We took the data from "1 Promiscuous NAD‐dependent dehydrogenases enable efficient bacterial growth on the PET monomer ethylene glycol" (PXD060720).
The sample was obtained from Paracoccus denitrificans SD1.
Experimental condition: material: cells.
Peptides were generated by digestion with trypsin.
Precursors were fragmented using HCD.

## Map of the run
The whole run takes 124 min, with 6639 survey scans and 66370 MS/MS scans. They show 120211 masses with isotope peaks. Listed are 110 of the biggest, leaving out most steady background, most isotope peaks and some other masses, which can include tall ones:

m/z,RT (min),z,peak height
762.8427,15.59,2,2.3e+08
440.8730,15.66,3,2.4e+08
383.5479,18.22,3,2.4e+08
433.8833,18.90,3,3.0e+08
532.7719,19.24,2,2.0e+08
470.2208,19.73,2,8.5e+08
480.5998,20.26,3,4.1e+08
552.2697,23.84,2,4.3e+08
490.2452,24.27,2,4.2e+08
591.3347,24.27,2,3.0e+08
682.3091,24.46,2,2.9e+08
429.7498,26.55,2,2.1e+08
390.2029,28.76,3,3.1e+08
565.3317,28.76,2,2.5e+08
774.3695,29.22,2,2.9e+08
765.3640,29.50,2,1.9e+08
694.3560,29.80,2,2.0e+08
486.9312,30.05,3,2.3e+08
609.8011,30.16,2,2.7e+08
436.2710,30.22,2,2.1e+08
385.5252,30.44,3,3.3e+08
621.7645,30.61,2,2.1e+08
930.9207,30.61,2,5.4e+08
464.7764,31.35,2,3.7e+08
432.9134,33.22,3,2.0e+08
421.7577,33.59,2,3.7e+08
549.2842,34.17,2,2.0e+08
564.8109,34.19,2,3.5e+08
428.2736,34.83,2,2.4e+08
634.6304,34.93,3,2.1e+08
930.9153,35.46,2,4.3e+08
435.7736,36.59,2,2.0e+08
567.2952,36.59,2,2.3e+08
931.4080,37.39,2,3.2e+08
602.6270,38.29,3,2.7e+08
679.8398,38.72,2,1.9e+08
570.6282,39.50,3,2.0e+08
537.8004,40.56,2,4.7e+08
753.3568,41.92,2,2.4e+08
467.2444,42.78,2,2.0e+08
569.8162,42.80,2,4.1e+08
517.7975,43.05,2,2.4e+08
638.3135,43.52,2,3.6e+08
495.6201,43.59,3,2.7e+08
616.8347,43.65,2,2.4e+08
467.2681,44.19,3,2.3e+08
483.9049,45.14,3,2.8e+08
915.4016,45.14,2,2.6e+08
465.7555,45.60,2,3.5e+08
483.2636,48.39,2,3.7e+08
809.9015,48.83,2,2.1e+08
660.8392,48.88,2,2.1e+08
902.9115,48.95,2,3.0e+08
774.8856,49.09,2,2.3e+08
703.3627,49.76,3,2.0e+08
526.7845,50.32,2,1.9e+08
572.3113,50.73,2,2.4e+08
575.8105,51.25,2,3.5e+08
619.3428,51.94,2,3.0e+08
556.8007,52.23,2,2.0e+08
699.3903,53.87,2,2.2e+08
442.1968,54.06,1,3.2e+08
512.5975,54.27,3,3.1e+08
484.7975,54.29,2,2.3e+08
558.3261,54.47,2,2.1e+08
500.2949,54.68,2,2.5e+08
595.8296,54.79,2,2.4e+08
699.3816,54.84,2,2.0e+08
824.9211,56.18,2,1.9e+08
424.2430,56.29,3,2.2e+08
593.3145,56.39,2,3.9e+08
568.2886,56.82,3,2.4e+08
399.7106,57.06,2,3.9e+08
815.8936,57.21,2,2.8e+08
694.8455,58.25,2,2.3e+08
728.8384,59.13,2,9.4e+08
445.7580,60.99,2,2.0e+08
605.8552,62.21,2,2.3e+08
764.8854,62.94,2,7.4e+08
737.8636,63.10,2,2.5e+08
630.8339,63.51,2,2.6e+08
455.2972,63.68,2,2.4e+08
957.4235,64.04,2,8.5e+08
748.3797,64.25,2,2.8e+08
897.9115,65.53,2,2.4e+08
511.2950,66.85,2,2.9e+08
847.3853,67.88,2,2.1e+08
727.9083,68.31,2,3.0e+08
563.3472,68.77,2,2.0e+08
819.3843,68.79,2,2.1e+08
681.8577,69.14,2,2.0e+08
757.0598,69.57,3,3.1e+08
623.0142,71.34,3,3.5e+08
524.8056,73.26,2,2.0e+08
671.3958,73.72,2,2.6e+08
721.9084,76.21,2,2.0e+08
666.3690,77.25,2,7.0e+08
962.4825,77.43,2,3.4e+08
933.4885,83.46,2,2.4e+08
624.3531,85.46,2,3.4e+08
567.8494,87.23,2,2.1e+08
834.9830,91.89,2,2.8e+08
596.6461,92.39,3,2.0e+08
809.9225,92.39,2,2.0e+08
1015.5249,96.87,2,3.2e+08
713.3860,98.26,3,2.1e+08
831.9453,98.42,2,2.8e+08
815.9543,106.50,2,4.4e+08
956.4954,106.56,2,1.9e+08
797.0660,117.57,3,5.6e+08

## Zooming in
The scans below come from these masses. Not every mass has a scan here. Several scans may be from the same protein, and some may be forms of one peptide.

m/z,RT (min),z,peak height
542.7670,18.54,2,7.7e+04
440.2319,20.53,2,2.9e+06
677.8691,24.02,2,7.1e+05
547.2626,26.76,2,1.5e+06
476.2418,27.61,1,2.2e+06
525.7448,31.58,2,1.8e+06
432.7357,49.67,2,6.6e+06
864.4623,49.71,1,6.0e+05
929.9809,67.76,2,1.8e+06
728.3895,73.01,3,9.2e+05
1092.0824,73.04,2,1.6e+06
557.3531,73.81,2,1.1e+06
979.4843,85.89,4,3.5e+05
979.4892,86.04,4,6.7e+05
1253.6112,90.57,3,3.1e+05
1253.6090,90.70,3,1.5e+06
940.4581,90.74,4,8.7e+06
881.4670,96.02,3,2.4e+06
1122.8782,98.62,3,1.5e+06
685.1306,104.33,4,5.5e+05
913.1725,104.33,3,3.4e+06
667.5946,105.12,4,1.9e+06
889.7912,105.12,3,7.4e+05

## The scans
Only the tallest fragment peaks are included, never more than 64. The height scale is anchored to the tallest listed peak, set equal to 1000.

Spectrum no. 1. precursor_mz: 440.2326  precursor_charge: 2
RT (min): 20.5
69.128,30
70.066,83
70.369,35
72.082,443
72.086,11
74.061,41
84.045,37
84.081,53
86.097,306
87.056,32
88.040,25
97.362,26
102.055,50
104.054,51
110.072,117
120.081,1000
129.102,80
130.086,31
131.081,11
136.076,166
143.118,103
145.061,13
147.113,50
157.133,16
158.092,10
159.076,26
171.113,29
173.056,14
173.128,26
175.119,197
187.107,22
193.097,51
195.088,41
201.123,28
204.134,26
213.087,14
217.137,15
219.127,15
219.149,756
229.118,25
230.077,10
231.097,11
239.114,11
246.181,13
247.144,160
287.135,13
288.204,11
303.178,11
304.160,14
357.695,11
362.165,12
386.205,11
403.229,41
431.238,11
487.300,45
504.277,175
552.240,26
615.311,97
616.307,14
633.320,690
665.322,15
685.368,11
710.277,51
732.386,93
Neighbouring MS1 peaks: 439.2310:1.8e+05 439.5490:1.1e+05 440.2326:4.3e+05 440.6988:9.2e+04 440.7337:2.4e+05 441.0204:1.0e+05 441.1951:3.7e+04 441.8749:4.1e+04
Top candidate: FVETVER - confident, 99%
From: Phosphotransferase system, phosphocarrier protein HPr (Pden_2848, A1B5Y8)
Ion assignments:
72.082 → imm V
74.061 → imm T
84.045 → imm E-18
102.055 → imm E
120.081 → imm F
158.092 → y1-17
173.128 → TV-28 internal
175.119 → y1
201.123 → TV internal
213.087 → ET-18 internal
219.149 → a2
229.118 → VE internal
231.097 → ET internal
247.144 → b2
287.135 → y2-17
304.160 → y2
357.695 → y6-18^2+
386.205 → y3-17
403.229 → y3
504.277 → y4
615.311 → y5-18
633.320 → y5
732.386 → y6

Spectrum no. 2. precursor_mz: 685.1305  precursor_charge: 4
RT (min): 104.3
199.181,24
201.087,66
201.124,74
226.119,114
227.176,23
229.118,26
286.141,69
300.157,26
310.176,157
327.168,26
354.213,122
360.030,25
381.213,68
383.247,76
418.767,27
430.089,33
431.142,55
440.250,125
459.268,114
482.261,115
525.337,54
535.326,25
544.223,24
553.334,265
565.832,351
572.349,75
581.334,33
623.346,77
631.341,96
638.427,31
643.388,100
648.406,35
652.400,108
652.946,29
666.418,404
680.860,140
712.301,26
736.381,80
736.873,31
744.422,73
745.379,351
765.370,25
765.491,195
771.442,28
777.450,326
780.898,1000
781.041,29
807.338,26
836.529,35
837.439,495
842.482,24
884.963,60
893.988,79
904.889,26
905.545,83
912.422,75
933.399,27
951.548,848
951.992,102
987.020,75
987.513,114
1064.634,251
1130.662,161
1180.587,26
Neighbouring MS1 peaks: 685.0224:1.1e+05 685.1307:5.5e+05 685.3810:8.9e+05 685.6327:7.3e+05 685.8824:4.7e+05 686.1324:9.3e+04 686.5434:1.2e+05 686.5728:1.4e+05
Top candidate: LPGTALLVADLLAEDDPQKPVVTAYK - confident, 98%
From: Amino acid/amide ABC transporter substrate-binding protein, HAAT family (Pden_4797, A1BBG4)
Ion assignments:
199.181 → LL-28 internal
201.087 → AE internal
201.124 → VT internal
226.119 → PQ internal
227.176 → LL internal
229.118 → DL internal
286.141 → VAD internal
300.157 → ADL internal
310.176 → y2
327.168 → PGTA internal
354.213 → PQK internal
381.213 → y3
431.142 → AEDD internal
440.250 → b5
482.261 → y4
525.337 → a6
535.326 → b6-18
553.334 → b6
565.832 → y10^2+
581.334 → y5
623.346 → y11^2+
631.341 → PVVTAY internal
638.427 → a7
648.406 → b7-18
666.418 → b7
680.860 → y12^2+
736.381 → y13-18^2+
736.873 → y13-17^2+
745.379 → y13^2+
765.491 → b8
777.450 → y7
780.898 → y14^2+
836.529 → b9
837.439 → y15^2+
893.988 → y16^2+
905.545 → y8
951.548 → b10
987.020 → y18^2+
987.513 → y18^2+ iso1
1064.634 → b11
1130.662 → y10

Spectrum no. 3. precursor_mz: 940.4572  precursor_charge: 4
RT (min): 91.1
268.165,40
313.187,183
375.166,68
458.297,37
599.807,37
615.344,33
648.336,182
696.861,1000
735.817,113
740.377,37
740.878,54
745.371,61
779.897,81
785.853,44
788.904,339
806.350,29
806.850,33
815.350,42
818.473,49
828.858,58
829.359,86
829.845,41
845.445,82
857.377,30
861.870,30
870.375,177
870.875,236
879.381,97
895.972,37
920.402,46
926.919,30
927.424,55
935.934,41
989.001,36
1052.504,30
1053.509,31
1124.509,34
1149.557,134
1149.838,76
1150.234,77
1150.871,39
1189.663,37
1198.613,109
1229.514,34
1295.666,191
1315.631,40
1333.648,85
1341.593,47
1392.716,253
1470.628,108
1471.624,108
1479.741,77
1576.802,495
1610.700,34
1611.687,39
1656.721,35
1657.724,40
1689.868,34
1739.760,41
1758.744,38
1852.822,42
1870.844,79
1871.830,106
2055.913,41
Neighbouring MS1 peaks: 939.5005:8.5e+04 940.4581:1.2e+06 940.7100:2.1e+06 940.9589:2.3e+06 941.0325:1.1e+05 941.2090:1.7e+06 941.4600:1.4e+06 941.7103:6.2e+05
Top candidate: VNVPNYWNEHADTLEWTLPSPPPEHTFETLPK - probable, 90%
From: Cytochrome c oxidase subunit 1-beta (ctaDII, P98002) (or a close relative)
Ion assignments:
313.187 → b3
375.166 → PNY internal
458.297 → y4
599.807 → y10^2+
648.336 → y11^2+
696.861 → y12^2+
740.377 → y13^2+
740.878 → y13^2+ iso1
779.897 → y14-18^2+
788.904 → y14^2+
845.445 → y15^2+
895.972 → y16^2+
989.001 → y17^2+
1149.557 → y29^3+
1198.613 → y10
1295.666 → y11
1392.716 → y12
1479.741 → y13
1576.802 → y14
1689.868 → y15

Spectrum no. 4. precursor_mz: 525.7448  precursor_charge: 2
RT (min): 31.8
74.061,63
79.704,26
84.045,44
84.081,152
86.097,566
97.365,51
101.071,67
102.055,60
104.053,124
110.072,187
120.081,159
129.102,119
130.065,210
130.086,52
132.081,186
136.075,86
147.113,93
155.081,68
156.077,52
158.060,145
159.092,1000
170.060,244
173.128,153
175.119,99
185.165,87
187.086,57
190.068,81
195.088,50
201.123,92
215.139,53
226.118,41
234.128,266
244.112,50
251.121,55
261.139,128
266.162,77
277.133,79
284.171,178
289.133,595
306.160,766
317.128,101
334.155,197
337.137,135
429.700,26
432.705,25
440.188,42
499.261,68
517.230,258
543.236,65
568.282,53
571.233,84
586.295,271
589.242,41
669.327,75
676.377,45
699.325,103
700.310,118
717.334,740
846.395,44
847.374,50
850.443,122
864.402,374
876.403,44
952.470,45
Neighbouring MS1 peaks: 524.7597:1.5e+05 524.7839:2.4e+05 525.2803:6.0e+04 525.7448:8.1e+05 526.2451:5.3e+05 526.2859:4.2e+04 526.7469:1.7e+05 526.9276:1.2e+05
Top candidate: WFMSTNHK - confident, 99%
From: Cytochrome c oxidase subunit 1-beta (ctaDII, P98002) (or a close relative)
Ion assignments:
74.061 → imm T
84.081 → imm K-17
104.053 → imm M
110.072 → imm H
120.081 → imm F
129.102 → y1-18
130.086 → y1-17
147.113 → y1
159.092 → imm W
266.162 → y2-18
284.171 → y2
306.160 → a2
334.155 → b2
432.705 → y7^2+
440.188 → STNH internal
499.261 → y4
517.230 → parent-17^2+
568.282 → y5-18
586.295 → y5
699.325 → y6-18
700.310 → y6-17
717.334 → y6
846.395 → y7-18
847.374 → y7-17
864.402 → y7

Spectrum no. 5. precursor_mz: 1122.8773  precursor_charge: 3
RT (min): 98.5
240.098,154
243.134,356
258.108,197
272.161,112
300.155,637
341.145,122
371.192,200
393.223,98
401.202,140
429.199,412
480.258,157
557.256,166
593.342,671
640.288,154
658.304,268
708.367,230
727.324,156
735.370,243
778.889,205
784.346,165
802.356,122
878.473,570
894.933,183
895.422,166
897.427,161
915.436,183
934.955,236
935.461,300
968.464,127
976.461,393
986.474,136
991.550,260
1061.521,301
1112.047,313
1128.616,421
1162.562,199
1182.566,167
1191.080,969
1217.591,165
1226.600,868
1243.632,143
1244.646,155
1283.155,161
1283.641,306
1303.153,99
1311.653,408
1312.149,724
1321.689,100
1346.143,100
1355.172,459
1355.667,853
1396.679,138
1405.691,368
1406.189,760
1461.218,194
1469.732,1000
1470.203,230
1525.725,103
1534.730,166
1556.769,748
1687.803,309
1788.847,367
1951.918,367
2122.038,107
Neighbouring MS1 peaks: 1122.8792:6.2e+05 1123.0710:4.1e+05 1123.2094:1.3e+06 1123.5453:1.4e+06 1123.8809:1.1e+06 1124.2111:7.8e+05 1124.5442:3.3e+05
Top candidate: DALEQTSGLAGTTGIYTMSPEDHLGLDLSAFR - confident, 99%
From: Amino acid/amide ABC transporter substrate-binding protein, HAAT family (Pden_4797, A1BBG4)
Ion assignments:
240.098 → EQ-18 internal
243.134 → LE internal
258.108 → EQ internal
272.161 → a3
300.155 → b3
371.192 → LEQ internal
393.223 → y3
401.202 → a4
429.199 → b4
480.258 → y4
557.256 → b5
593.342 → y5
640.288 → b6-18
658.304 → b6
708.367 → y6
727.324 → b7-18
735.370 → y13^2+
778.889 → y14^2+
784.346 → b8-18
802.356 → b8
878.473 → y8
894.933 → y16^2+
897.427 → b9-18
915.436 → b9
968.464 → b10-18
976.461 → y17^2+
986.474 → b10
991.550 → y9
1061.521 → y19^2+
1112.047 → y20^2+
1128.616 → y10
1162.562 → y21^2+
1182.566 → y22-17^2+
1191.080 → y22^2+
1217.591 → y23-18^2+
1226.600 → y23^2+
1243.632 → y11
1244.646 → y11 iso1
1283.155 → y24^2+
1303.153 → y25-17^2+
1311.653 → y25^2+
1312.149 → y25^2+ iso1
1346.143 → y26-18^2+
1355.172 → y26^2+
1355.667 → y12-17
1396.679 → y27-18^2+
1405.691 → y27^2+
1406.189 → y27^2+ iso1
1461.218 → y28-17^2+
1469.732 → y13
1525.725 → y29-17^2+
1556.769 → y14
1687.803 → y15
1788.847 → y16
1951.918 → y17
2122.038 → y19

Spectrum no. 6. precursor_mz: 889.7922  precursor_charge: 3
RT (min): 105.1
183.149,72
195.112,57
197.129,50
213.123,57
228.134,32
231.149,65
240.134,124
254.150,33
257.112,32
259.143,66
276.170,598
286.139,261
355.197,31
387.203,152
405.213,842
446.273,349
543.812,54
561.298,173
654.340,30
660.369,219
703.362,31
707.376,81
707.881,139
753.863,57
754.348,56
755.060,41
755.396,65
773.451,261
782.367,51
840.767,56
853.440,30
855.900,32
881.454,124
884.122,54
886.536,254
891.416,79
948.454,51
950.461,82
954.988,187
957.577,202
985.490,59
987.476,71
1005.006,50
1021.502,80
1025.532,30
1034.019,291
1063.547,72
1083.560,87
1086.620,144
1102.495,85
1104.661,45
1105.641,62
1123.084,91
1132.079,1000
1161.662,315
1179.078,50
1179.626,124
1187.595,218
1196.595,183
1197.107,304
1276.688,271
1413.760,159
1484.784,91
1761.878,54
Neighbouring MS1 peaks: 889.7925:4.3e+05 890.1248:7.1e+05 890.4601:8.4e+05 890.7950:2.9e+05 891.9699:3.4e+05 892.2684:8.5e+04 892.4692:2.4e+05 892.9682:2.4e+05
Top candidate: FKEPVGTFGGYAHDGFALLVDAVTR - confident, 99%
From: Amino acid/amide ABC transporter substrate-binding protein, HAAT family (Pden_4797, A1BBG4)
Ion assignments:
197.129 → PV internal
254.150 → PVG internal
259.143 → b2-17
276.170 → b2
286.139 → VDA internal
355.197 → KEP internal
387.203 → b3-18
405.213 → b3
446.273 → y4
543.812 → y10-18^2+
561.298 → y5
660.369 → y6
707.376 → y13^2+
753.863 → b14^2+
755.060 → y22^3+
755.396 → y22^3+ iso1
773.451 → y7
782.367 → b15^2+
840.767 → y24^3+
855.900 → b16^2+
881.454 → y17^2+
884.122 → parent-17^3+
886.536 → y8
891.416 → b17^2+
954.988 → y18^2+
957.577 → y9
1034.019 → y20^2+
1083.560 → y21^2+
1086.620 → y10-18
1123.084 → y22-18^2+
1132.079 → y22^2+
1161.662 → y11
1187.595 → b23-18^2+
1196.595 → b23^2+
1197.107 → b23^2+ iso1
1276.688 → y12
1413.760 → y13
1484.784 → y14
1761.878 → y17

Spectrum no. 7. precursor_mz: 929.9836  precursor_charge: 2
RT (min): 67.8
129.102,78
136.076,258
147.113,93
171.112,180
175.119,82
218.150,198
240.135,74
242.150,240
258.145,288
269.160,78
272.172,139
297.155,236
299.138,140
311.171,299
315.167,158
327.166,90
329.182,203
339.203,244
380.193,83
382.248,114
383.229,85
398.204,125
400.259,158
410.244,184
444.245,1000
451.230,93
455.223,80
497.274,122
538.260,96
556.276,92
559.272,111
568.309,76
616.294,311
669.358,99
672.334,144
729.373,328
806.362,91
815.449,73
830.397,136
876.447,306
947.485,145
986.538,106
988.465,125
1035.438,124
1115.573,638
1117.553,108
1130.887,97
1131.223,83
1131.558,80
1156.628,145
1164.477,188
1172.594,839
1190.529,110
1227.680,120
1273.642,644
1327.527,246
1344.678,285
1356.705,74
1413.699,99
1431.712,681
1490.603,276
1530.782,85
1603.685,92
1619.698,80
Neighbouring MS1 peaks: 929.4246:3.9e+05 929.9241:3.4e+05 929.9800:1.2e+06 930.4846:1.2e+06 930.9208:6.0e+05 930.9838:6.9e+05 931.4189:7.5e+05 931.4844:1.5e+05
Top candidate: IGASVSATGPAAFLGDPEAK - confident, 99%
From: Amino acid/amide ABC transporter substrate-binding protein, HAAT family (Pden_4797, A1BBG4)
Ion assignments:
129.102 → y1-18
147.113 → y1
171.112 → b2
218.150 → y2
240.135 → PAA internal
242.150 → b3
297.155 → GPAA internal
311.171 → b4-18
315.167 → GASV internal
327.166 → ATGP internal
329.182 → b4
410.244 → b5-18
444.245 → y4
497.274 → b6-18
559.272 → y5
568.309 → b7-18
616.294 → y6
669.358 → b8-18
729.373 → y7
876.447 → y8
947.485 → y9
1115.573 → y11
1172.594 → y12
1273.642 → y13
1344.678 → y14
1413.699 → y15-18
1431.712 → y15
1530.782 → y16
Probably co-isolated: TGVIYYENDSDVNESR (2+, m/z 930.92): y1 175.119, b3 258.145, y7 806.362, y9 1035.438, y10 1164.477, y12 1490.603, y13 1603.685

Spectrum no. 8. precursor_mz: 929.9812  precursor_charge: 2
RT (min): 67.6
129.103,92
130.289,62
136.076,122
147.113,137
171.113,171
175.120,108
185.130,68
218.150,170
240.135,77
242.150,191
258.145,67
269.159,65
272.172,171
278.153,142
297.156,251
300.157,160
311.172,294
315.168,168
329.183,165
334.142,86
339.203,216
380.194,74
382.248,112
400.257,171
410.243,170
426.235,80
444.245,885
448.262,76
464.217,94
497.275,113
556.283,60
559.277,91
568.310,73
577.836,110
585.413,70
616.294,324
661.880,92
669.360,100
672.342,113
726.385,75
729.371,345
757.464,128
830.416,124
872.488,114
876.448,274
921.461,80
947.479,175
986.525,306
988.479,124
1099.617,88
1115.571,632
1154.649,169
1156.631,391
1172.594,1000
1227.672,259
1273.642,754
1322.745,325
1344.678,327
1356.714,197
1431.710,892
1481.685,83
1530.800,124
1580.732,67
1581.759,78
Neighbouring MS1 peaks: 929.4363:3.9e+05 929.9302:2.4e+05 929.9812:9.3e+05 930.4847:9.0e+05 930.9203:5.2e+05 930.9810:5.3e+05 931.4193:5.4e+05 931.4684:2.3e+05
The same precursor as scan 7 and at about the same time. Recurring here: scan 7's y7, y8, y9, y11, y12, y13, y14 and y15.
Top candidate: IGASVSATGPAAFLGDPEAK - confident, 99%
From: Amino acid/amide ABC transporter substrate-binding protein, HAAT family (Pden_4797, A1BBG4)
Ion assignments:
129.103 → y1-18
147.113 → y1
171.113 → b2
218.150 → y2
240.135 → PAA internal
242.150 → b3
258.145 → ASV internal
297.156 → GPAA internal
311.172 → b4-18
315.168 → GASV internal
329.183 → b4
410.243 → b5-18
426.235 → y4-18
444.245 → y4
497.275 → b6-18
559.277 → y5
568.310 → b7-18
616.294 → y6
669.360 → b8-18
726.385 → b9-18
729.371 → y7
876.448 → y8
921.461 → parent-17^2+
947.479 → y9
1115.571 → y11
1172.594 → y12
1273.642 → y13
1344.678 → y14
1431.710 → y15

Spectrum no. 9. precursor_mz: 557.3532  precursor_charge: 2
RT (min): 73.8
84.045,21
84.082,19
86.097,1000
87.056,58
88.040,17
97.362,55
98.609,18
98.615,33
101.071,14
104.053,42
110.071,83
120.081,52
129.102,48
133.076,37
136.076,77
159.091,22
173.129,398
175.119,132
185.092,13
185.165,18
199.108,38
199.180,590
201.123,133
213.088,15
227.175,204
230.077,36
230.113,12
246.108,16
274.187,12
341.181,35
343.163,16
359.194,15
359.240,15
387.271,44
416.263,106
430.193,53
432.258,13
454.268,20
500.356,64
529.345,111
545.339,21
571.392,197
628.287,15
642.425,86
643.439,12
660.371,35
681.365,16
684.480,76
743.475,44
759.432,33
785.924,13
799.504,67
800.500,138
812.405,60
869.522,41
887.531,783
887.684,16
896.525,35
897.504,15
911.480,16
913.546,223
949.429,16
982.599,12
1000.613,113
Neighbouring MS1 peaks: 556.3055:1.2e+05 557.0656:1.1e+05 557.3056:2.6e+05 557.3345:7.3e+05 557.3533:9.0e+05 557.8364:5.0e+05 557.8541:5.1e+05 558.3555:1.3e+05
Top candidate: unassigned
A peptide near this m/z would explain some peaks: SLNDIAILVR (2+, m/z 557.33): y1 175.119, b2 201.123, y2 274.187, y3 387.271, b4 430.193, y4 500.356, y5 571.392, y6 684.480, y7 799.504, y8 913.546

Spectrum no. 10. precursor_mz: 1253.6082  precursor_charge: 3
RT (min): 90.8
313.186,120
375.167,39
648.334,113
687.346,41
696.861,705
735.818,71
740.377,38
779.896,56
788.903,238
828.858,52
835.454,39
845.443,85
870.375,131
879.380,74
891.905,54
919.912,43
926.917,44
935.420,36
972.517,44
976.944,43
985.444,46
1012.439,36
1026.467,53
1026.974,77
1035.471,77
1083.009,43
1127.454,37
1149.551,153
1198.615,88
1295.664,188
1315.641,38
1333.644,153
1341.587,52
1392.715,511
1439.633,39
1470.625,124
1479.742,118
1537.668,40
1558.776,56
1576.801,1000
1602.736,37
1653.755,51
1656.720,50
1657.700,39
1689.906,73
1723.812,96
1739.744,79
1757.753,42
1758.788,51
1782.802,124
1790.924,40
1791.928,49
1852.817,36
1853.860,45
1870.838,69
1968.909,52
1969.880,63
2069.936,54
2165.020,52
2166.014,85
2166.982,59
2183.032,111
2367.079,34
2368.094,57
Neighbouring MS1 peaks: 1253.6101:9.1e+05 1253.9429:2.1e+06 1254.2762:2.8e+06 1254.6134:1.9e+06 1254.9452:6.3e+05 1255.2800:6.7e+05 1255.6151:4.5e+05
The same neutral mass as scan 3, at another charge and at about the same time. Shared peaks include that scan's y12, y12^2+, y13, y13^2+, y14, y14^2+, y15^2+ and y29^3+.
Top candidate: VNVPNYWNEHADTLEWTLPSPPPEHTFETLPK - probable, 90%
From: Cytochrome c oxidase subunit 1-beta (ctaDII, P98002) (or a close relative)
Ion assignments:
313.186 → b3
375.167 → PNY internal
648.334 → y11^2+
687.346 → b6
696.861 → y12^2+
740.377 → y13^2+
779.896 → y14-18^2+
788.903 → y14^2+
835.454 → y7
845.443 → y15^2+
891.905 → b15^2+
972.517 → y8
1026.467 → b17-18^2+
1026.974 → b17-18^2+ iso1
1035.471 → b17^2+
1083.009 → b18-18^2+
1149.551 → y29^3+
1198.615 → y10
1295.664 → y11
1392.715 → y12
1439.633 → b12
1479.742 → y13
1558.776 → y14-18
1576.801 → y14
1653.755 → b14
1723.812 → y29^2+
1782.802 → b15
1790.924 → y16
1791.928 → y16 iso1
1968.909 → b16
2069.936 → b17
2165.020 → b18-18
2166.014 → b18-17
2183.032 → b18
2367.079 → b20
2368.094 → b20 iso1

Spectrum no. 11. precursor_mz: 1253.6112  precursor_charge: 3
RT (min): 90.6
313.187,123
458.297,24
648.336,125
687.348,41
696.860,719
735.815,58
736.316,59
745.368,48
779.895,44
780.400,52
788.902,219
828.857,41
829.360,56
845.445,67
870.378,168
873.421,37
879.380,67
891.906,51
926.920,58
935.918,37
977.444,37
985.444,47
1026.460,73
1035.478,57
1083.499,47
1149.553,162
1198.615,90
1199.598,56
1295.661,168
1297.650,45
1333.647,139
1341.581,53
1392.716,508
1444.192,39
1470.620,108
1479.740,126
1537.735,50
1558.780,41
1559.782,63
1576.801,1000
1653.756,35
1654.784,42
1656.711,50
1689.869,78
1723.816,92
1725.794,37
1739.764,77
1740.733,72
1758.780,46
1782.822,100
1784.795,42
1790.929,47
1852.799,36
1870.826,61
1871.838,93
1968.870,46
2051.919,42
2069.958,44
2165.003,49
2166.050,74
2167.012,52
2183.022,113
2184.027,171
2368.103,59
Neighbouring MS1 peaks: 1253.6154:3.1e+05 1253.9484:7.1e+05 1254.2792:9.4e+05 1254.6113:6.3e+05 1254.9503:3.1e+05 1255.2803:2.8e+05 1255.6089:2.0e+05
The same precursor as scan 10 and at about the same time. Recurring here: that scan's y12^2+, y13, y14, y14^2+, y15^2+, y16, y29^2+ and y29^3+.
Top candidate: VNVPNYWNEHADTLEWTLPSPPPEHTFETLPK - probable, 90%
From: Cytochrome c oxidase subunit 1-beta (ctaDII, P98002) (or a close relative)
Ion assignments:
313.187 → b3
458.297 → y4
648.336 → y11^2+
687.348 → b6
696.860 → y12^2+
779.895 → y14-18^2+
780.400 → y14-18^2+ iso1
788.902 → y14^2+
845.445 → y15^2+
873.421 → b7
891.906 → b15^2+
1026.460 → b17-18^2+
1035.478 → b17^2+
1083.499 → b18-17^2+
1149.553 → y29^3+
1198.615 → y10
1295.661 → y11
1392.716 → y12
1479.740 → y13
1558.780 → y14-18
1559.782 → y14-17
1576.801 → y14
1653.756 → b14
1689.869 → y15
1723.816 → y29^2+
1782.822 → b15
1790.929 → y16
1968.870 → b16
2051.919 → b17-18
2165.003 → b18-18
2183.022 → b18
2184.027 → b18 iso1

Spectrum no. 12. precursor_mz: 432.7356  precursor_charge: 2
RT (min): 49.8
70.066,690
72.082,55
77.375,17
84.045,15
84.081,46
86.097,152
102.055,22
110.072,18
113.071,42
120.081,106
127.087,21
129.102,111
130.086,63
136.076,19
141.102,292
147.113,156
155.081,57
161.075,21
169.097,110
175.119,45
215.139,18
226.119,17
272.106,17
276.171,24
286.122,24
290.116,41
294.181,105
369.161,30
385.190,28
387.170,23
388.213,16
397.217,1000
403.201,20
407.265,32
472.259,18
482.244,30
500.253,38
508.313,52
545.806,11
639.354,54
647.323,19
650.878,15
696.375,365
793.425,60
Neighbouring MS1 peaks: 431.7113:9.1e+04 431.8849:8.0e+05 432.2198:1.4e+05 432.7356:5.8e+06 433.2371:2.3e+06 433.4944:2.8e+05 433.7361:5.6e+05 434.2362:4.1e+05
Top candidate: APGMTLFK - confident, 99%
From: Cytochrome c oxidase subunit 1-beta (ctaDII, P98002) (or a close relative)
Ion assignments:
70.066 → imm P
84.081 → imm K-17
86.097 → imm L/I
120.081 → imm F
127.087 → PG-28 internal
129.102 → y1-18
130.086 → y1-17
141.102 → a2
147.113 → y1
155.081 → PG internal
169.097 → b2
215.139 → TL internal
226.119 → b3
272.106 → GMT-18 internal
276.171 → y2-18
286.122 → PGM internal
290.116 → GMT internal
294.181 → y2
387.170 → PGMT internal
388.213 → y7-18^2+
397.217 → y7^2+
403.201 → GMTL internal
407.265 → y3
500.253 → PGMTL internal
508.313 → y4
639.354 → y5
647.323 → PGMTLF internal
696.375 → y6
793.425 → y7

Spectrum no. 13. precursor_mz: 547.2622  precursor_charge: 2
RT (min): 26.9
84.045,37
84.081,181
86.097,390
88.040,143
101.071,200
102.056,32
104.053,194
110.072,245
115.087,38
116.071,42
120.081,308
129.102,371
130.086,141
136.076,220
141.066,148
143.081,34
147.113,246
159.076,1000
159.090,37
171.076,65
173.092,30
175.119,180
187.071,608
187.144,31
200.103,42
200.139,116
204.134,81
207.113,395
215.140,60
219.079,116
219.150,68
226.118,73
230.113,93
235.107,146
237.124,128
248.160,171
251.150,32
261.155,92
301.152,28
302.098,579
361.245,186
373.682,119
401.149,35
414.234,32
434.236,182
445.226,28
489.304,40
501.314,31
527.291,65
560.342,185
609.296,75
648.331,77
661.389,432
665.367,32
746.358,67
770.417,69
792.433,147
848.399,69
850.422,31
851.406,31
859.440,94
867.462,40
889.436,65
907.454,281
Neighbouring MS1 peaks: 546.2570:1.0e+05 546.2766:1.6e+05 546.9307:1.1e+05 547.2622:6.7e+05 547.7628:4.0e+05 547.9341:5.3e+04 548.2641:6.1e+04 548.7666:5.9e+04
Top candidate: DADMTAQLTK - confident, 99%
From: Amino acid/amide ABC transporter substrate-binding protein, HAAT family (Pden_4797, A1BBG4)
Ion assignments:
84.045 → imm Q-17
84.081 → imm K-17
86.097 → imm L/I
88.040 → a1
101.071 → imm Q
104.053 → imm M
129.102 → y1-18
130.086 → y1-17
147.113 → y1
159.076 → a2
173.092 → TA internal
187.071 → b2
187.144 → LT-28 internal
200.103 → AQ internal
215.140 → LT internal
248.160 → y2
301.152 → TAQ internal
302.098 → b3
361.245 → y3
414.234 → TAQL internal
445.226 → y8-18^2+
489.304 → y4
560.342 → y5
661.389 → y6
792.433 → y7
889.436 → y8-18
907.454 → y8

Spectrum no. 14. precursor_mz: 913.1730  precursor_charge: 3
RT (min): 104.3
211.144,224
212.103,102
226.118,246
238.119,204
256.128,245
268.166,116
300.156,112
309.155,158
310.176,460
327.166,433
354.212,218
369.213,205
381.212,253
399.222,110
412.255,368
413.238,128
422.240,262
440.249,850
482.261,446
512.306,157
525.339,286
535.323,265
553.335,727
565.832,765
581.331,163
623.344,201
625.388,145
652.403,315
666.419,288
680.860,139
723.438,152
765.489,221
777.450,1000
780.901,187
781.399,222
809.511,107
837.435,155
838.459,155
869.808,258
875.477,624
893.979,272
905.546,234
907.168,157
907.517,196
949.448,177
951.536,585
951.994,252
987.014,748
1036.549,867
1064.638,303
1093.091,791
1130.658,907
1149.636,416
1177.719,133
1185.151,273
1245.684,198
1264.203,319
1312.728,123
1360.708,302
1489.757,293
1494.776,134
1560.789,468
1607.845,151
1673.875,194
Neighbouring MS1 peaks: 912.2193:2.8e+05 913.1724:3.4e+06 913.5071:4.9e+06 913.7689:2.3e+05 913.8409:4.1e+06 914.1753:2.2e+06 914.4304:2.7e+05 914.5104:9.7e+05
The same neutral mass as scan 2, at another charge and at about the same time. Shared peaks include scan 2's y10, y10^2+, y11^2+, y12^2+, y14^2+, y15^2+, y16^2+ and y18^2+.
Top candidate: LPGTALLVADLLAEDDPQKPVVTAYK - confident, 99%
From: Amino acid/amide ABC transporter substrate-binding protein, HAAT family (Pden_4797, A1BBG4)
Ion assignments:
211.144 → b2
226.118 → PQ internal
238.119 → PGT-18 internal
256.128 → PGT internal
268.166 → b3
300.156 → ADL internal
310.176 → y2
327.166 → PGTA internal
354.212 → PQK internal
369.213 → b4
381.212 → y3
399.222 → LVAD internal
412.255 → a5
413.238 → ADLL internal
422.240 → b5-18
440.249 → b5
482.261 → y4
525.339 → a6
535.323 → b6-18
553.335 → b6
565.832 → y10^2+
581.331 → y5
623.344 → y11^2+
666.419 → b7
680.860 → y12^2+
765.489 → b8
777.450 → y7
780.901 → y14^2+
781.399 → y14^2+ iso1
837.435 → y15^2+
875.477 → y25^3+
893.979 → y16^2+
905.546 → y8
907.168 → parent-18^3+
987.014 → y18^2+
1036.549 → y19^2+
1064.638 → b11
1093.091 → y20^2+
1130.658 → y10
1149.636 → y21^2+
1177.719 → b12
1185.151 → y22^2+
1245.684 → y11
1360.708 → y12
1489.757 → y13
1560.789 → y14
1607.845 → b16
1673.875 → y15

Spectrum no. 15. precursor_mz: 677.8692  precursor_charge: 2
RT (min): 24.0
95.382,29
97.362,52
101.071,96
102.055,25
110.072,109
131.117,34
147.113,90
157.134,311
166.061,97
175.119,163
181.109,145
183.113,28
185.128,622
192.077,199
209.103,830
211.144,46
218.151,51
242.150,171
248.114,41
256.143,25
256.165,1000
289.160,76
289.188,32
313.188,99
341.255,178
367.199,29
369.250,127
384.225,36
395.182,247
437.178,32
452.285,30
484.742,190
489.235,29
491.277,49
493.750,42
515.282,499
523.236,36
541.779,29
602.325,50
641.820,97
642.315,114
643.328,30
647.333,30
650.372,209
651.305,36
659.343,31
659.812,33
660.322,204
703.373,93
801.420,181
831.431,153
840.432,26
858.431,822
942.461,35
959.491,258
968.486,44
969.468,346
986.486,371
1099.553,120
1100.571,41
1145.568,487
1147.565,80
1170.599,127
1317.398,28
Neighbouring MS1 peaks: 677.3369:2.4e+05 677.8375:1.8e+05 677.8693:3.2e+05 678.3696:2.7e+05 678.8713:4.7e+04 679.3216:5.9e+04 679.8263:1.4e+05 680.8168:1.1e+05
Top candidate: IAALQGGTQPEAAK - confident, 99%
From: Putative regulatory lipoprotein (Pden_4655, A1BB22)
Ion assignments:
101.071 → imm Q
102.055 → imm E
147.113 → y1
157.134 → a2
185.128 → b2
218.151 → y2
242.150 → LQ internal
256.165 → b3
289.188 → y3
313.188 → ALQ internal
341.255 → a4
369.250 → b4
384.225 → AALQ internal
484.742 → y10-18^2+
493.750 → y10^2+
515.282 → y5
541.779 → y11-17^2+
801.420 → y8
840.432 → y9-18
858.431 → y9
968.486 → y10-18
969.468 → y10-17
986.486 → y10
1170.599 → y12
Probably co-isolated: AHWQQTIAENR (2+, m/z 677.34): y1 175.119, b2 209.103, y2 289.160, b3 395.182, y5 602.325, y6 703.373, y7 831.431, y8 959.491, y9 1145.568

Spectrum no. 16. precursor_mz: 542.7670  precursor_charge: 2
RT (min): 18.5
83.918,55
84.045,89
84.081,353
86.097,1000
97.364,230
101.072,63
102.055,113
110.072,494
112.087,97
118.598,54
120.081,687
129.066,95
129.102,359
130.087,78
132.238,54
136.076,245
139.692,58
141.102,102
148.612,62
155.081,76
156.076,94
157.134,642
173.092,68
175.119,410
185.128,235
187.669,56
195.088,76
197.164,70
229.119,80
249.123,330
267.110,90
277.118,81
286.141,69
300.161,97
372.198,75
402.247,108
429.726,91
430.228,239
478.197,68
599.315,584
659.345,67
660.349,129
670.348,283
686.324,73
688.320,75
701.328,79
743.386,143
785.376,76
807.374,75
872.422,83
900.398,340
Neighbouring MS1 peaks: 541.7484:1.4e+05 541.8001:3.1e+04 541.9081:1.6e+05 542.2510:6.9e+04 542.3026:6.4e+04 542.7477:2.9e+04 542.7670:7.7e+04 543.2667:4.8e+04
Top candidate: ALDDAPPTER - confident, 99%
From: Putative regulatory lipoprotein (Pden_4655, A1BB22)
Ion assignments:
84.045 → imm E-18
86.097 → imm L/I
102.055 → imm E
112.087 → imm R-17
157.134 → a2
175.119 → y1
185.128 → b2
300.161 → b3
599.315 → y5
670.348 → y6
785.376 → y7
900.398 → y8

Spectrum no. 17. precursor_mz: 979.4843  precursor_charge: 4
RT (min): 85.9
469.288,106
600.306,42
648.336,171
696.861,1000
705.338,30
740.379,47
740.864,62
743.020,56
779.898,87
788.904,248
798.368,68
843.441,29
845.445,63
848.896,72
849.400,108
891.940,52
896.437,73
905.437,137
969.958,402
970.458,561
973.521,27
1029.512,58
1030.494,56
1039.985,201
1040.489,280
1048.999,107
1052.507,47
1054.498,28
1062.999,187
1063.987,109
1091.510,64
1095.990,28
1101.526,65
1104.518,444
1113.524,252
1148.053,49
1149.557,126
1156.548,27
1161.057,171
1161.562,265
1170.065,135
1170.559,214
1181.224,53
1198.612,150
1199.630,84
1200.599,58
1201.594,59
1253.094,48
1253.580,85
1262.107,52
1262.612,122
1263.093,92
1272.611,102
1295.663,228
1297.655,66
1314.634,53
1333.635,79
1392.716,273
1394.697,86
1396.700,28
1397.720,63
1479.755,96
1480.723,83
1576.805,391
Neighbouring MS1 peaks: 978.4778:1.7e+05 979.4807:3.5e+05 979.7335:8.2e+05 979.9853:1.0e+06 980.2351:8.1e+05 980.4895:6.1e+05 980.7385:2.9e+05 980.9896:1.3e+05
Against scan 11, the neutral mass is about 156.10 Da heavier. Recurring here: that scan's y11^2+, y12, y12^2+, y13, y14, y14^2+, y15^2+ and y29^3+. Shifted by that mass, divided by the ion's charge: scan 11's b3 to 469.288 (b4 here), b6 to 843.441 (b7 here), b15^2+ to 969.958 (b16^2+ here), b17^2+ to 1113.524 (b18^2+ here).
Top candidate: RVNVPNYWNEHADTLEWTLPSPPPEHTFETLPK - confident, 99%
From: Cytochrome c oxidase subunit 1-beta (ctaDII, P98002)
Ion assignments:
469.288 → b4
648.336 → y11^2+
696.861 → y12^2+
705.338 → b11^2+
740.379 → y13^2+
740.864 → b12^2+
779.898 → y14-18^2+
788.904 → y14^2+
798.368 → b13^2+
843.441 → b7
845.445 → y15^2+
848.896 → b14^2+
849.400 → b14^2+ iso1
896.437 → b15-18^2+
905.437 → b15^2+
969.958 → b16^2+
970.458 → b16^2+ iso1
1062.999 → b17^2+
1104.518 → b18-18^2+
1113.524 → b18^2+
1149.557 → y29^3+
1161.057 → b19-18^2+
1161.562 → b19-17^2+
1170.065 → b19^2+
1170.559 → b19^2+ iso1
1198.612 → y10
1253.094 → b21-18^2+
1262.107 → b21^2+
1262.612 → b21^2+ iso1
1272.611 → b10
1295.663 → y11
1392.716 → y12
1479.755 → y13
1576.805 → y14

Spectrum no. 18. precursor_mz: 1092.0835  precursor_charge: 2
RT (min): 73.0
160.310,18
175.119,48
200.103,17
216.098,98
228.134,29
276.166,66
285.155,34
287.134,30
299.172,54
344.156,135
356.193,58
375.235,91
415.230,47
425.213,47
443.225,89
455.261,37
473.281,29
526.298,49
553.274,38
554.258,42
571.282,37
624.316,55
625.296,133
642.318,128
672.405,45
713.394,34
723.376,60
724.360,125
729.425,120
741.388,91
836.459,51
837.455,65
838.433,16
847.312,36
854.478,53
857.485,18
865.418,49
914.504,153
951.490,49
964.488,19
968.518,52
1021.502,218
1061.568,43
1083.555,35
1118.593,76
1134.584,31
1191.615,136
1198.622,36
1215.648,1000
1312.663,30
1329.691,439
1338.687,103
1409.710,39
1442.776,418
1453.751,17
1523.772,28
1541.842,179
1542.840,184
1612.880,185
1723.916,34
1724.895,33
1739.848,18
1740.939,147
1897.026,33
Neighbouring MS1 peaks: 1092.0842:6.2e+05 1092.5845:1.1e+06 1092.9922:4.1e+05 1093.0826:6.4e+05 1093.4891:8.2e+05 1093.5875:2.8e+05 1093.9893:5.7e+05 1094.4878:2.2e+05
Top candidate: NTAGVQAVLNPGFGQGPSIVTR - confident, 99%
From: Amino acid/amide ABC transporter substrate-binding protein, HAAT family (Pden_4797, A1BBG4)
Ion assignments:
175.119 → y1
200.103 → QA internal
216.098 → b2
228.134 → VQ internal
276.166 → y2
285.155 → GVQ internal
287.134 → b3
299.172 → VQA internal
344.156 → b4
356.193 → AGVQ internal
375.235 → y3
415.230 → a5
425.213 → b5-18
443.225 → b5
553.274 → b6-18
554.258 → b6-17
571.282 → b6
624.316 → b7-18
625.296 → b7-17
642.318 → b7
672.405 → y6
713.394 → a8
723.376 → b8-18
724.360 → b8-17
729.425 → y7
741.388 → b8
836.459 → b9-18
854.478 → b9
857.485 → y8
914.504 → y9
951.490 → b10-17
968.518 → b10
1061.568 → y10
1118.593 → y11
1198.622 → y12-17
1215.648 → y12
1312.663 → y13-17
1329.691 → y13
1442.776 → y14
1541.842 → y15
1542.840 → y15 iso1
1612.880 → y16
1723.916 → y17-17
1740.939 → y17
1897.026 → y19
Probably co-isolated: DSNETDNAFGIGVNYDLGGAR (2+, m/z 1092.99): y5 473.281, y8 865.418, y9 964.488, y10 1021.502, y11 1134.584, y12 1191.615, y13 1338.687, y14 1409.710

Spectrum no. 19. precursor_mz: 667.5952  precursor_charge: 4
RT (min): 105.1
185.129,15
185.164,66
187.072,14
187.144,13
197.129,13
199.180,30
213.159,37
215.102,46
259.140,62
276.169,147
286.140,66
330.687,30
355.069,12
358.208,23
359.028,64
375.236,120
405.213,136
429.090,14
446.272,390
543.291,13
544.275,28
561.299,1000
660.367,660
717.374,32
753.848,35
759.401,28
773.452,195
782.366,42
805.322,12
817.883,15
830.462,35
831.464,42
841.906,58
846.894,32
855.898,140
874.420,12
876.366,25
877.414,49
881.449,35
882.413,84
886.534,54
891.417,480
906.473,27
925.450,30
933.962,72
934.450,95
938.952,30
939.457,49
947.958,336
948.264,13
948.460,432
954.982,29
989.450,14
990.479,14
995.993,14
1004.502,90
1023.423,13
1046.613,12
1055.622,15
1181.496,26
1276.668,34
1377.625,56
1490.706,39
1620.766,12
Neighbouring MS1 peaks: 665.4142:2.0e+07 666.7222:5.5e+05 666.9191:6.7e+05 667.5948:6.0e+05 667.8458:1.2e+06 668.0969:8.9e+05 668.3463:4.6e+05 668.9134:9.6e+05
The same neutral mass as scan 6, at another charge and at about the same time. Recurring here: scan 6's b17^2+, y4, y5, y6, y7, y8, y17^2+ and y18^2+.
Top candidate: FKEPVGTFGGYAHDGFALLVDAVTR - confident, 99%
From: Amino acid/amide ABC transporter substrate-binding protein, HAAT family (Pden_4797, A1BBG4)
Ion assignments:
185.129 → AL internal
185.164 → LV-28 internal
187.072 → DA internal
197.129 → PV internal
213.159 → LV internal
215.102 → VD internal
259.140 → b2-17
276.169 → b2
286.140 → VDA internal
330.687 → y6^2+
358.208 → y3-17
375.236 → y3
405.213 → b3
446.272 → y4
543.291 → y5-18
544.275 → y5-17
561.299 → y5
660.367 → y6
753.848 → b14^2+
759.401 → b7
773.452 → y7
782.366 → b15^2+
846.894 → b16-18^2+
855.898 → b16^2+
881.449 → y17^2+
882.413 → b17-18^2+
886.534 → y8
891.417 → b17^2+
906.473 → b8
938.952 → b18-18^2+
939.457 → b18-18^2+ iso1
947.958 → b18^2+
948.460 → b18^2+ iso1
954.982 → y18^2+
995.993 → b19-17^2+
1004.502 → b19^2+

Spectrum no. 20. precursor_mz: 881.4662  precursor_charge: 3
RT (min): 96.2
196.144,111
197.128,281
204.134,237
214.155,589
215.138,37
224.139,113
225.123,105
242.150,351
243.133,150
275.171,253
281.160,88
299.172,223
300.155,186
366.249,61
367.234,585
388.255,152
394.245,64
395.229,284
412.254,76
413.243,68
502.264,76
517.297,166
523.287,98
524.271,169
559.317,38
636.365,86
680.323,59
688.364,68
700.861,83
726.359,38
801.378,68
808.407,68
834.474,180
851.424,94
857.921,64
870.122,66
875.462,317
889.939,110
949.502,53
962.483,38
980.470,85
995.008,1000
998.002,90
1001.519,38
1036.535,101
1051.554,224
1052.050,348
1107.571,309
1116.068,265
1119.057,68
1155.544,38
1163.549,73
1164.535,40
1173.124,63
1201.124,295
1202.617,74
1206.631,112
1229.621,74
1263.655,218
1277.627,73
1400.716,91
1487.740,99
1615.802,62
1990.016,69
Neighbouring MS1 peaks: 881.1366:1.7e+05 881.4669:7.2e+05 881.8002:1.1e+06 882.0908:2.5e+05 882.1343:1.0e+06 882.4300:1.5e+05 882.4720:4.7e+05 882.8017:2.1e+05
Top candidate: QLGIELPLYQSHGVASDGFIELAGK - confident, 99%
From: Amino acid/amide ABC transporter substrate-binding protein, HAAT family (Pden_4797, A1BBG4)
Ion assignments:
204.134 → y2
214.155 → a2
215.138 → IE-28 internal
224.139 → b2-18
225.123 → b2-17
242.150 → b2
243.133 → IE internal
275.171 → y3
281.160 → b3-18
299.172 → b3
300.155 → GIE internal
388.255 → y4
394.245 → b4-18
395.229 → b4-17
412.254 → b4
502.264 → PLYQ internal
517.297 → y5
523.287 → b5-18
524.271 → b5-17
636.365 → b6-18
700.861 → y14^2+
726.359 → PLYQSH internal
808.407 → y16^2+
834.474 → y8
875.462 → parent-18^3+
889.939 → y17^2+
949.502 → y9
995.008 → y19^2+
998.002 → b19-18^2+
1036.535 → y10
1051.554 → y20^2+
1052.050 → y20^2+ iso1
1107.571 → y11
1116.068 → y21^2+
1119.057 → b21-18^2+
1201.124 → y23^2+
1206.631 → y12
1263.655 → y13
1400.716 → y14
1487.740 → y15
1615.802 → y16

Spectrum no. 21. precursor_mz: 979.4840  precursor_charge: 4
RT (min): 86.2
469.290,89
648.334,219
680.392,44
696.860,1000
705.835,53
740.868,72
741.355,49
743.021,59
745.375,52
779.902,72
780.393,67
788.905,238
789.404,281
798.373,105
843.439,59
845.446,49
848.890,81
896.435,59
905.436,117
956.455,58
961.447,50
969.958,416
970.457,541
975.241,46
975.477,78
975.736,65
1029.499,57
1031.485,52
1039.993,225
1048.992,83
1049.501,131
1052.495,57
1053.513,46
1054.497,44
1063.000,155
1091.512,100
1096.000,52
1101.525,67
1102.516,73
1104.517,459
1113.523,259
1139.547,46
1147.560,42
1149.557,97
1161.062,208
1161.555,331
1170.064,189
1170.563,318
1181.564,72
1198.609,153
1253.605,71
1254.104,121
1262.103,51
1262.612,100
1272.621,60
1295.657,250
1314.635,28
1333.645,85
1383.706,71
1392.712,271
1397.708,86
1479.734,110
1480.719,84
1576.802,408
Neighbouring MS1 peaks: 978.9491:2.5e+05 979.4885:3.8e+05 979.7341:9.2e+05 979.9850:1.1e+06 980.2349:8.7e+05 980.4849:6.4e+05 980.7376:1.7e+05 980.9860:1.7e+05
Same precursor as scan 17 and at about the same time. The peaks in common include that scan's y11^2+, y12, y12^2+, y13, y14, y14^2+, y15^2+ and y29^3+.
Top candidate: RVNVPNYWNEHADTLEWTLPSPPPEHTFETLPK - confident, 99%
From: Cytochrome c oxidase subunit 1-beta (ctaDII, P98002)
Ion assignments:
469.290 → b4
648.334 → y11^2+
680.392 → b6
696.860 → y12^2+
740.868 → b12^2+
779.902 → y14-18^2+
788.905 → y14^2+
789.404 → y14^2+ iso1
798.373 → b13^2+
843.439 → b7
845.446 → y15^2+
848.890 → b14^2+
896.435 → b15-18^2+
905.436 → b15^2+
961.447 → b16-17^2+
969.958 → b16^2+
970.457 → b16^2+ iso1
975.241 → parent-17^4+
1053.513 → y18^2+
1054.497 → b17-17^2+
1063.000 → b17^2+
1104.517 → b18-18^2+
1113.523 → b18^2+
1149.557 → y29^3+
1161.062 → b19-18^2+
1161.555 → b19-17^2+
1170.064 → b19^2+
1170.563 → b19^2+ iso1
1181.564 → y10-17
1198.609 → y10
1262.103 → b21^2+
1262.612 → b21^2+ iso1
1272.621 → b10
1295.657 → y11
1392.712 → y12
1479.734 → y13
1480.719 → b12
1576.802 → y14

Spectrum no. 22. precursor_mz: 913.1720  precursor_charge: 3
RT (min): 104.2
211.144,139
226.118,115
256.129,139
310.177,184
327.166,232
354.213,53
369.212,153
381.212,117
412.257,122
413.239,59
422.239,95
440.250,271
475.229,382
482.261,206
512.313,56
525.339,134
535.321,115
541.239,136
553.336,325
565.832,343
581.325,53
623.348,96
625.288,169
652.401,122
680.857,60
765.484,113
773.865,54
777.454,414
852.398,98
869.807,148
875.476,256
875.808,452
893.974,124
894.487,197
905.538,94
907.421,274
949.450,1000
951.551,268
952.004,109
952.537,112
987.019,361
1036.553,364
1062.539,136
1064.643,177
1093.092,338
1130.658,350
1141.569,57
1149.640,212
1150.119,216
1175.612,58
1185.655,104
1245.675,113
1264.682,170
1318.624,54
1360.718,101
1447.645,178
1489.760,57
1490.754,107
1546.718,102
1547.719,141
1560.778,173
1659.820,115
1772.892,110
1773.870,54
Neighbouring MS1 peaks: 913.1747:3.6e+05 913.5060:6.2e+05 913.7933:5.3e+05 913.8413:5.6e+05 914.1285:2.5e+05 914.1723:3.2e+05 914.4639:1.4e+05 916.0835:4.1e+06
The same neutral mass as scan 2, in a different charge state and at about the same time. The peaks in common include that scan's y7, y8, y10, y10^2+, y11^2+, y12^2+, y16^2+ and y18^2+.
Top candidate: LPGTALLVADLLAEDDPQKPVVTAYK - confident, 99%
From: Amino acid/amide ABC transporter substrate-binding protein, HAAT family (Pden_4797, A1BBG4)
Ion assignments:
211.144 → b2
226.118 → PQ internal
256.129 → PGT internal
310.177 → y2
327.166 → PGTA internal
354.213 → PQK internal
369.212 → b4
381.212 → y3
412.257 → a5
413.239 → ADLL internal
422.239 → b5-18
440.250 → b5
482.261 → y4
525.339 → a6
535.321 → b6-18
553.336 → b6
565.832 → y10^2+
581.325 → y5
623.348 → y11^2+
680.857 → y12^2+
765.484 → b8
777.454 → y7
875.476 → y25^3+
875.808 → y25^3+ iso1
893.974 → y16^2+
905.538 → y8
951.551 → b10
987.019 → y18^2+
1036.553 → y19^2+
1064.643 → b11
1093.092 → y20^2+
1130.658 → y10
1149.640 → y21^2+
1245.675 → y11
1360.718 → y12
1489.760 → y13
1560.778 → y14

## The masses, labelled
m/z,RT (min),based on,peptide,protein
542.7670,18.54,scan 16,ALDDAPPTER,Putative regulatory lipoprotein (A1BB22)
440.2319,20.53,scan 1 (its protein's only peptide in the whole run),FVETVER,"Phosphotransferase system, phosphocarrier protein HPr (A1B5Y8) (rests on one peptide)"
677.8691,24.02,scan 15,IAALQGGTQPEAAK,Putative regulatory lipoprotein (A1BB22)
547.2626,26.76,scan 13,DADMTAQLTK,"Amino acid/amide ABC transporter substrate-binding protein, HAAT family (A1BBG4)"
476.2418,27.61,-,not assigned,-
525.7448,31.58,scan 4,WFMSTNHK,ctaDII (or a close relative)
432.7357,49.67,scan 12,APGMTLFK,ctaDII (or a close relative)
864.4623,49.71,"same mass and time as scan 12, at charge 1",APGMTLFK,ctaDII (or a close relative)
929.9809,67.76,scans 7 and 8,IGASVSATGPAAFLGDPEAK,"Amino acid/amide ABC transporter substrate-binding protein, HAAT family (A1BBG4)"
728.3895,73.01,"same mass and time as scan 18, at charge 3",NTAGVQAVLNPGFGQGPSIVTR,"Amino acid/amide ABC transporter substrate-binding protein, HAAT family (A1BBG4)"
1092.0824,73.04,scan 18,NTAGVQAVLNPGFGQGPSIVTR,"Amino acid/amide ABC transporter substrate-binding protein, HAAT family (A1BBG4)"
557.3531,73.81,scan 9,not assigned,-
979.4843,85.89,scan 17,RVNVPNYWNEHADTLEWTLPSPPPEHTFETLPK,ctaDII
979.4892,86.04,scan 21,RVNVPNYWNEHADTLEWTLPSPPPEHTFETLPK,ctaDII
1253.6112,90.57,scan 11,VNVPNYWNEHADTLEWTLPSPPPEHTFETLPK,ctaDII (or a close relative)
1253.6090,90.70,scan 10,VNVPNYWNEHADTLEWTLPSPPPEHTFETLPK,ctaDII (or a close relative)
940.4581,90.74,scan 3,VNVPNYWNEHADTLEWTLPSPPPEHTFETLPK,ctaDII (or a close relative)
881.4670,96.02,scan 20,QLGIELPLYQSHGVASDGFIELAGK,"Amino acid/amide ABC transporter substrate-binding protein, HAAT family (A1BBG4)"
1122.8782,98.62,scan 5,DALEQTSGLAGTTGIYTMSPEDHLGLDLSAFR,"Amino acid/amide ABC transporter substrate-binding protein, HAAT family (A1BBG4)"
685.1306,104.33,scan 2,LPGTALLVADLLAEDDPQKPVVTAYK,"Amino acid/amide ABC transporter substrate-binding protein, HAAT family (A1BBG4)"
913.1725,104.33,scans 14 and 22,LPGTALLVADLLAEDDPQKPVVTAYK,"Amino acid/amide ABC transporter substrate-binding protein, HAAT family (A1BBG4)"
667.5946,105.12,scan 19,FKEPVGTFGGYAHDGFALLVDAVTR,"Amino acid/amide ABC transporter substrate-binding protein, HAAT family (A1BBG4)"
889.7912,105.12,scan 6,FKEPVGTFGGYAHDGFALLVDAVTR,"Amino acid/amide ABC transporter substrate-binding protein, HAAT family (A1BBG4)"

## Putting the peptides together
- Scans 2, 5, 6, 7, 8, 13, 14, 18, 19, 20 and 22: 7 peptides of Amino acid/amide ABC transporter substrate-binding protein, HAAT family (Pden_4797, A1BBG4). These scans cover residues 28-47, 201-210, 213-234, 238-262, 270-295, 302-326 and 337-368 of its 381 residues.
- Scans 3, 4, 10, 11, 12, 17 and 21: 4 peptides of Cytochrome c oxidase subunit 1-beta (ctaDII, P98002). These scans cover residues 22-29, 209-216 and 516-548 of its 558 residues. 3 of the peptides could also come from a close relative.
- Scans 15 and 16: 2 peptides of Putative regulatory lipoprotein (Pden_4655, A1BB22). These scans cover residues 234-247 and 335-344 of its 395 residues.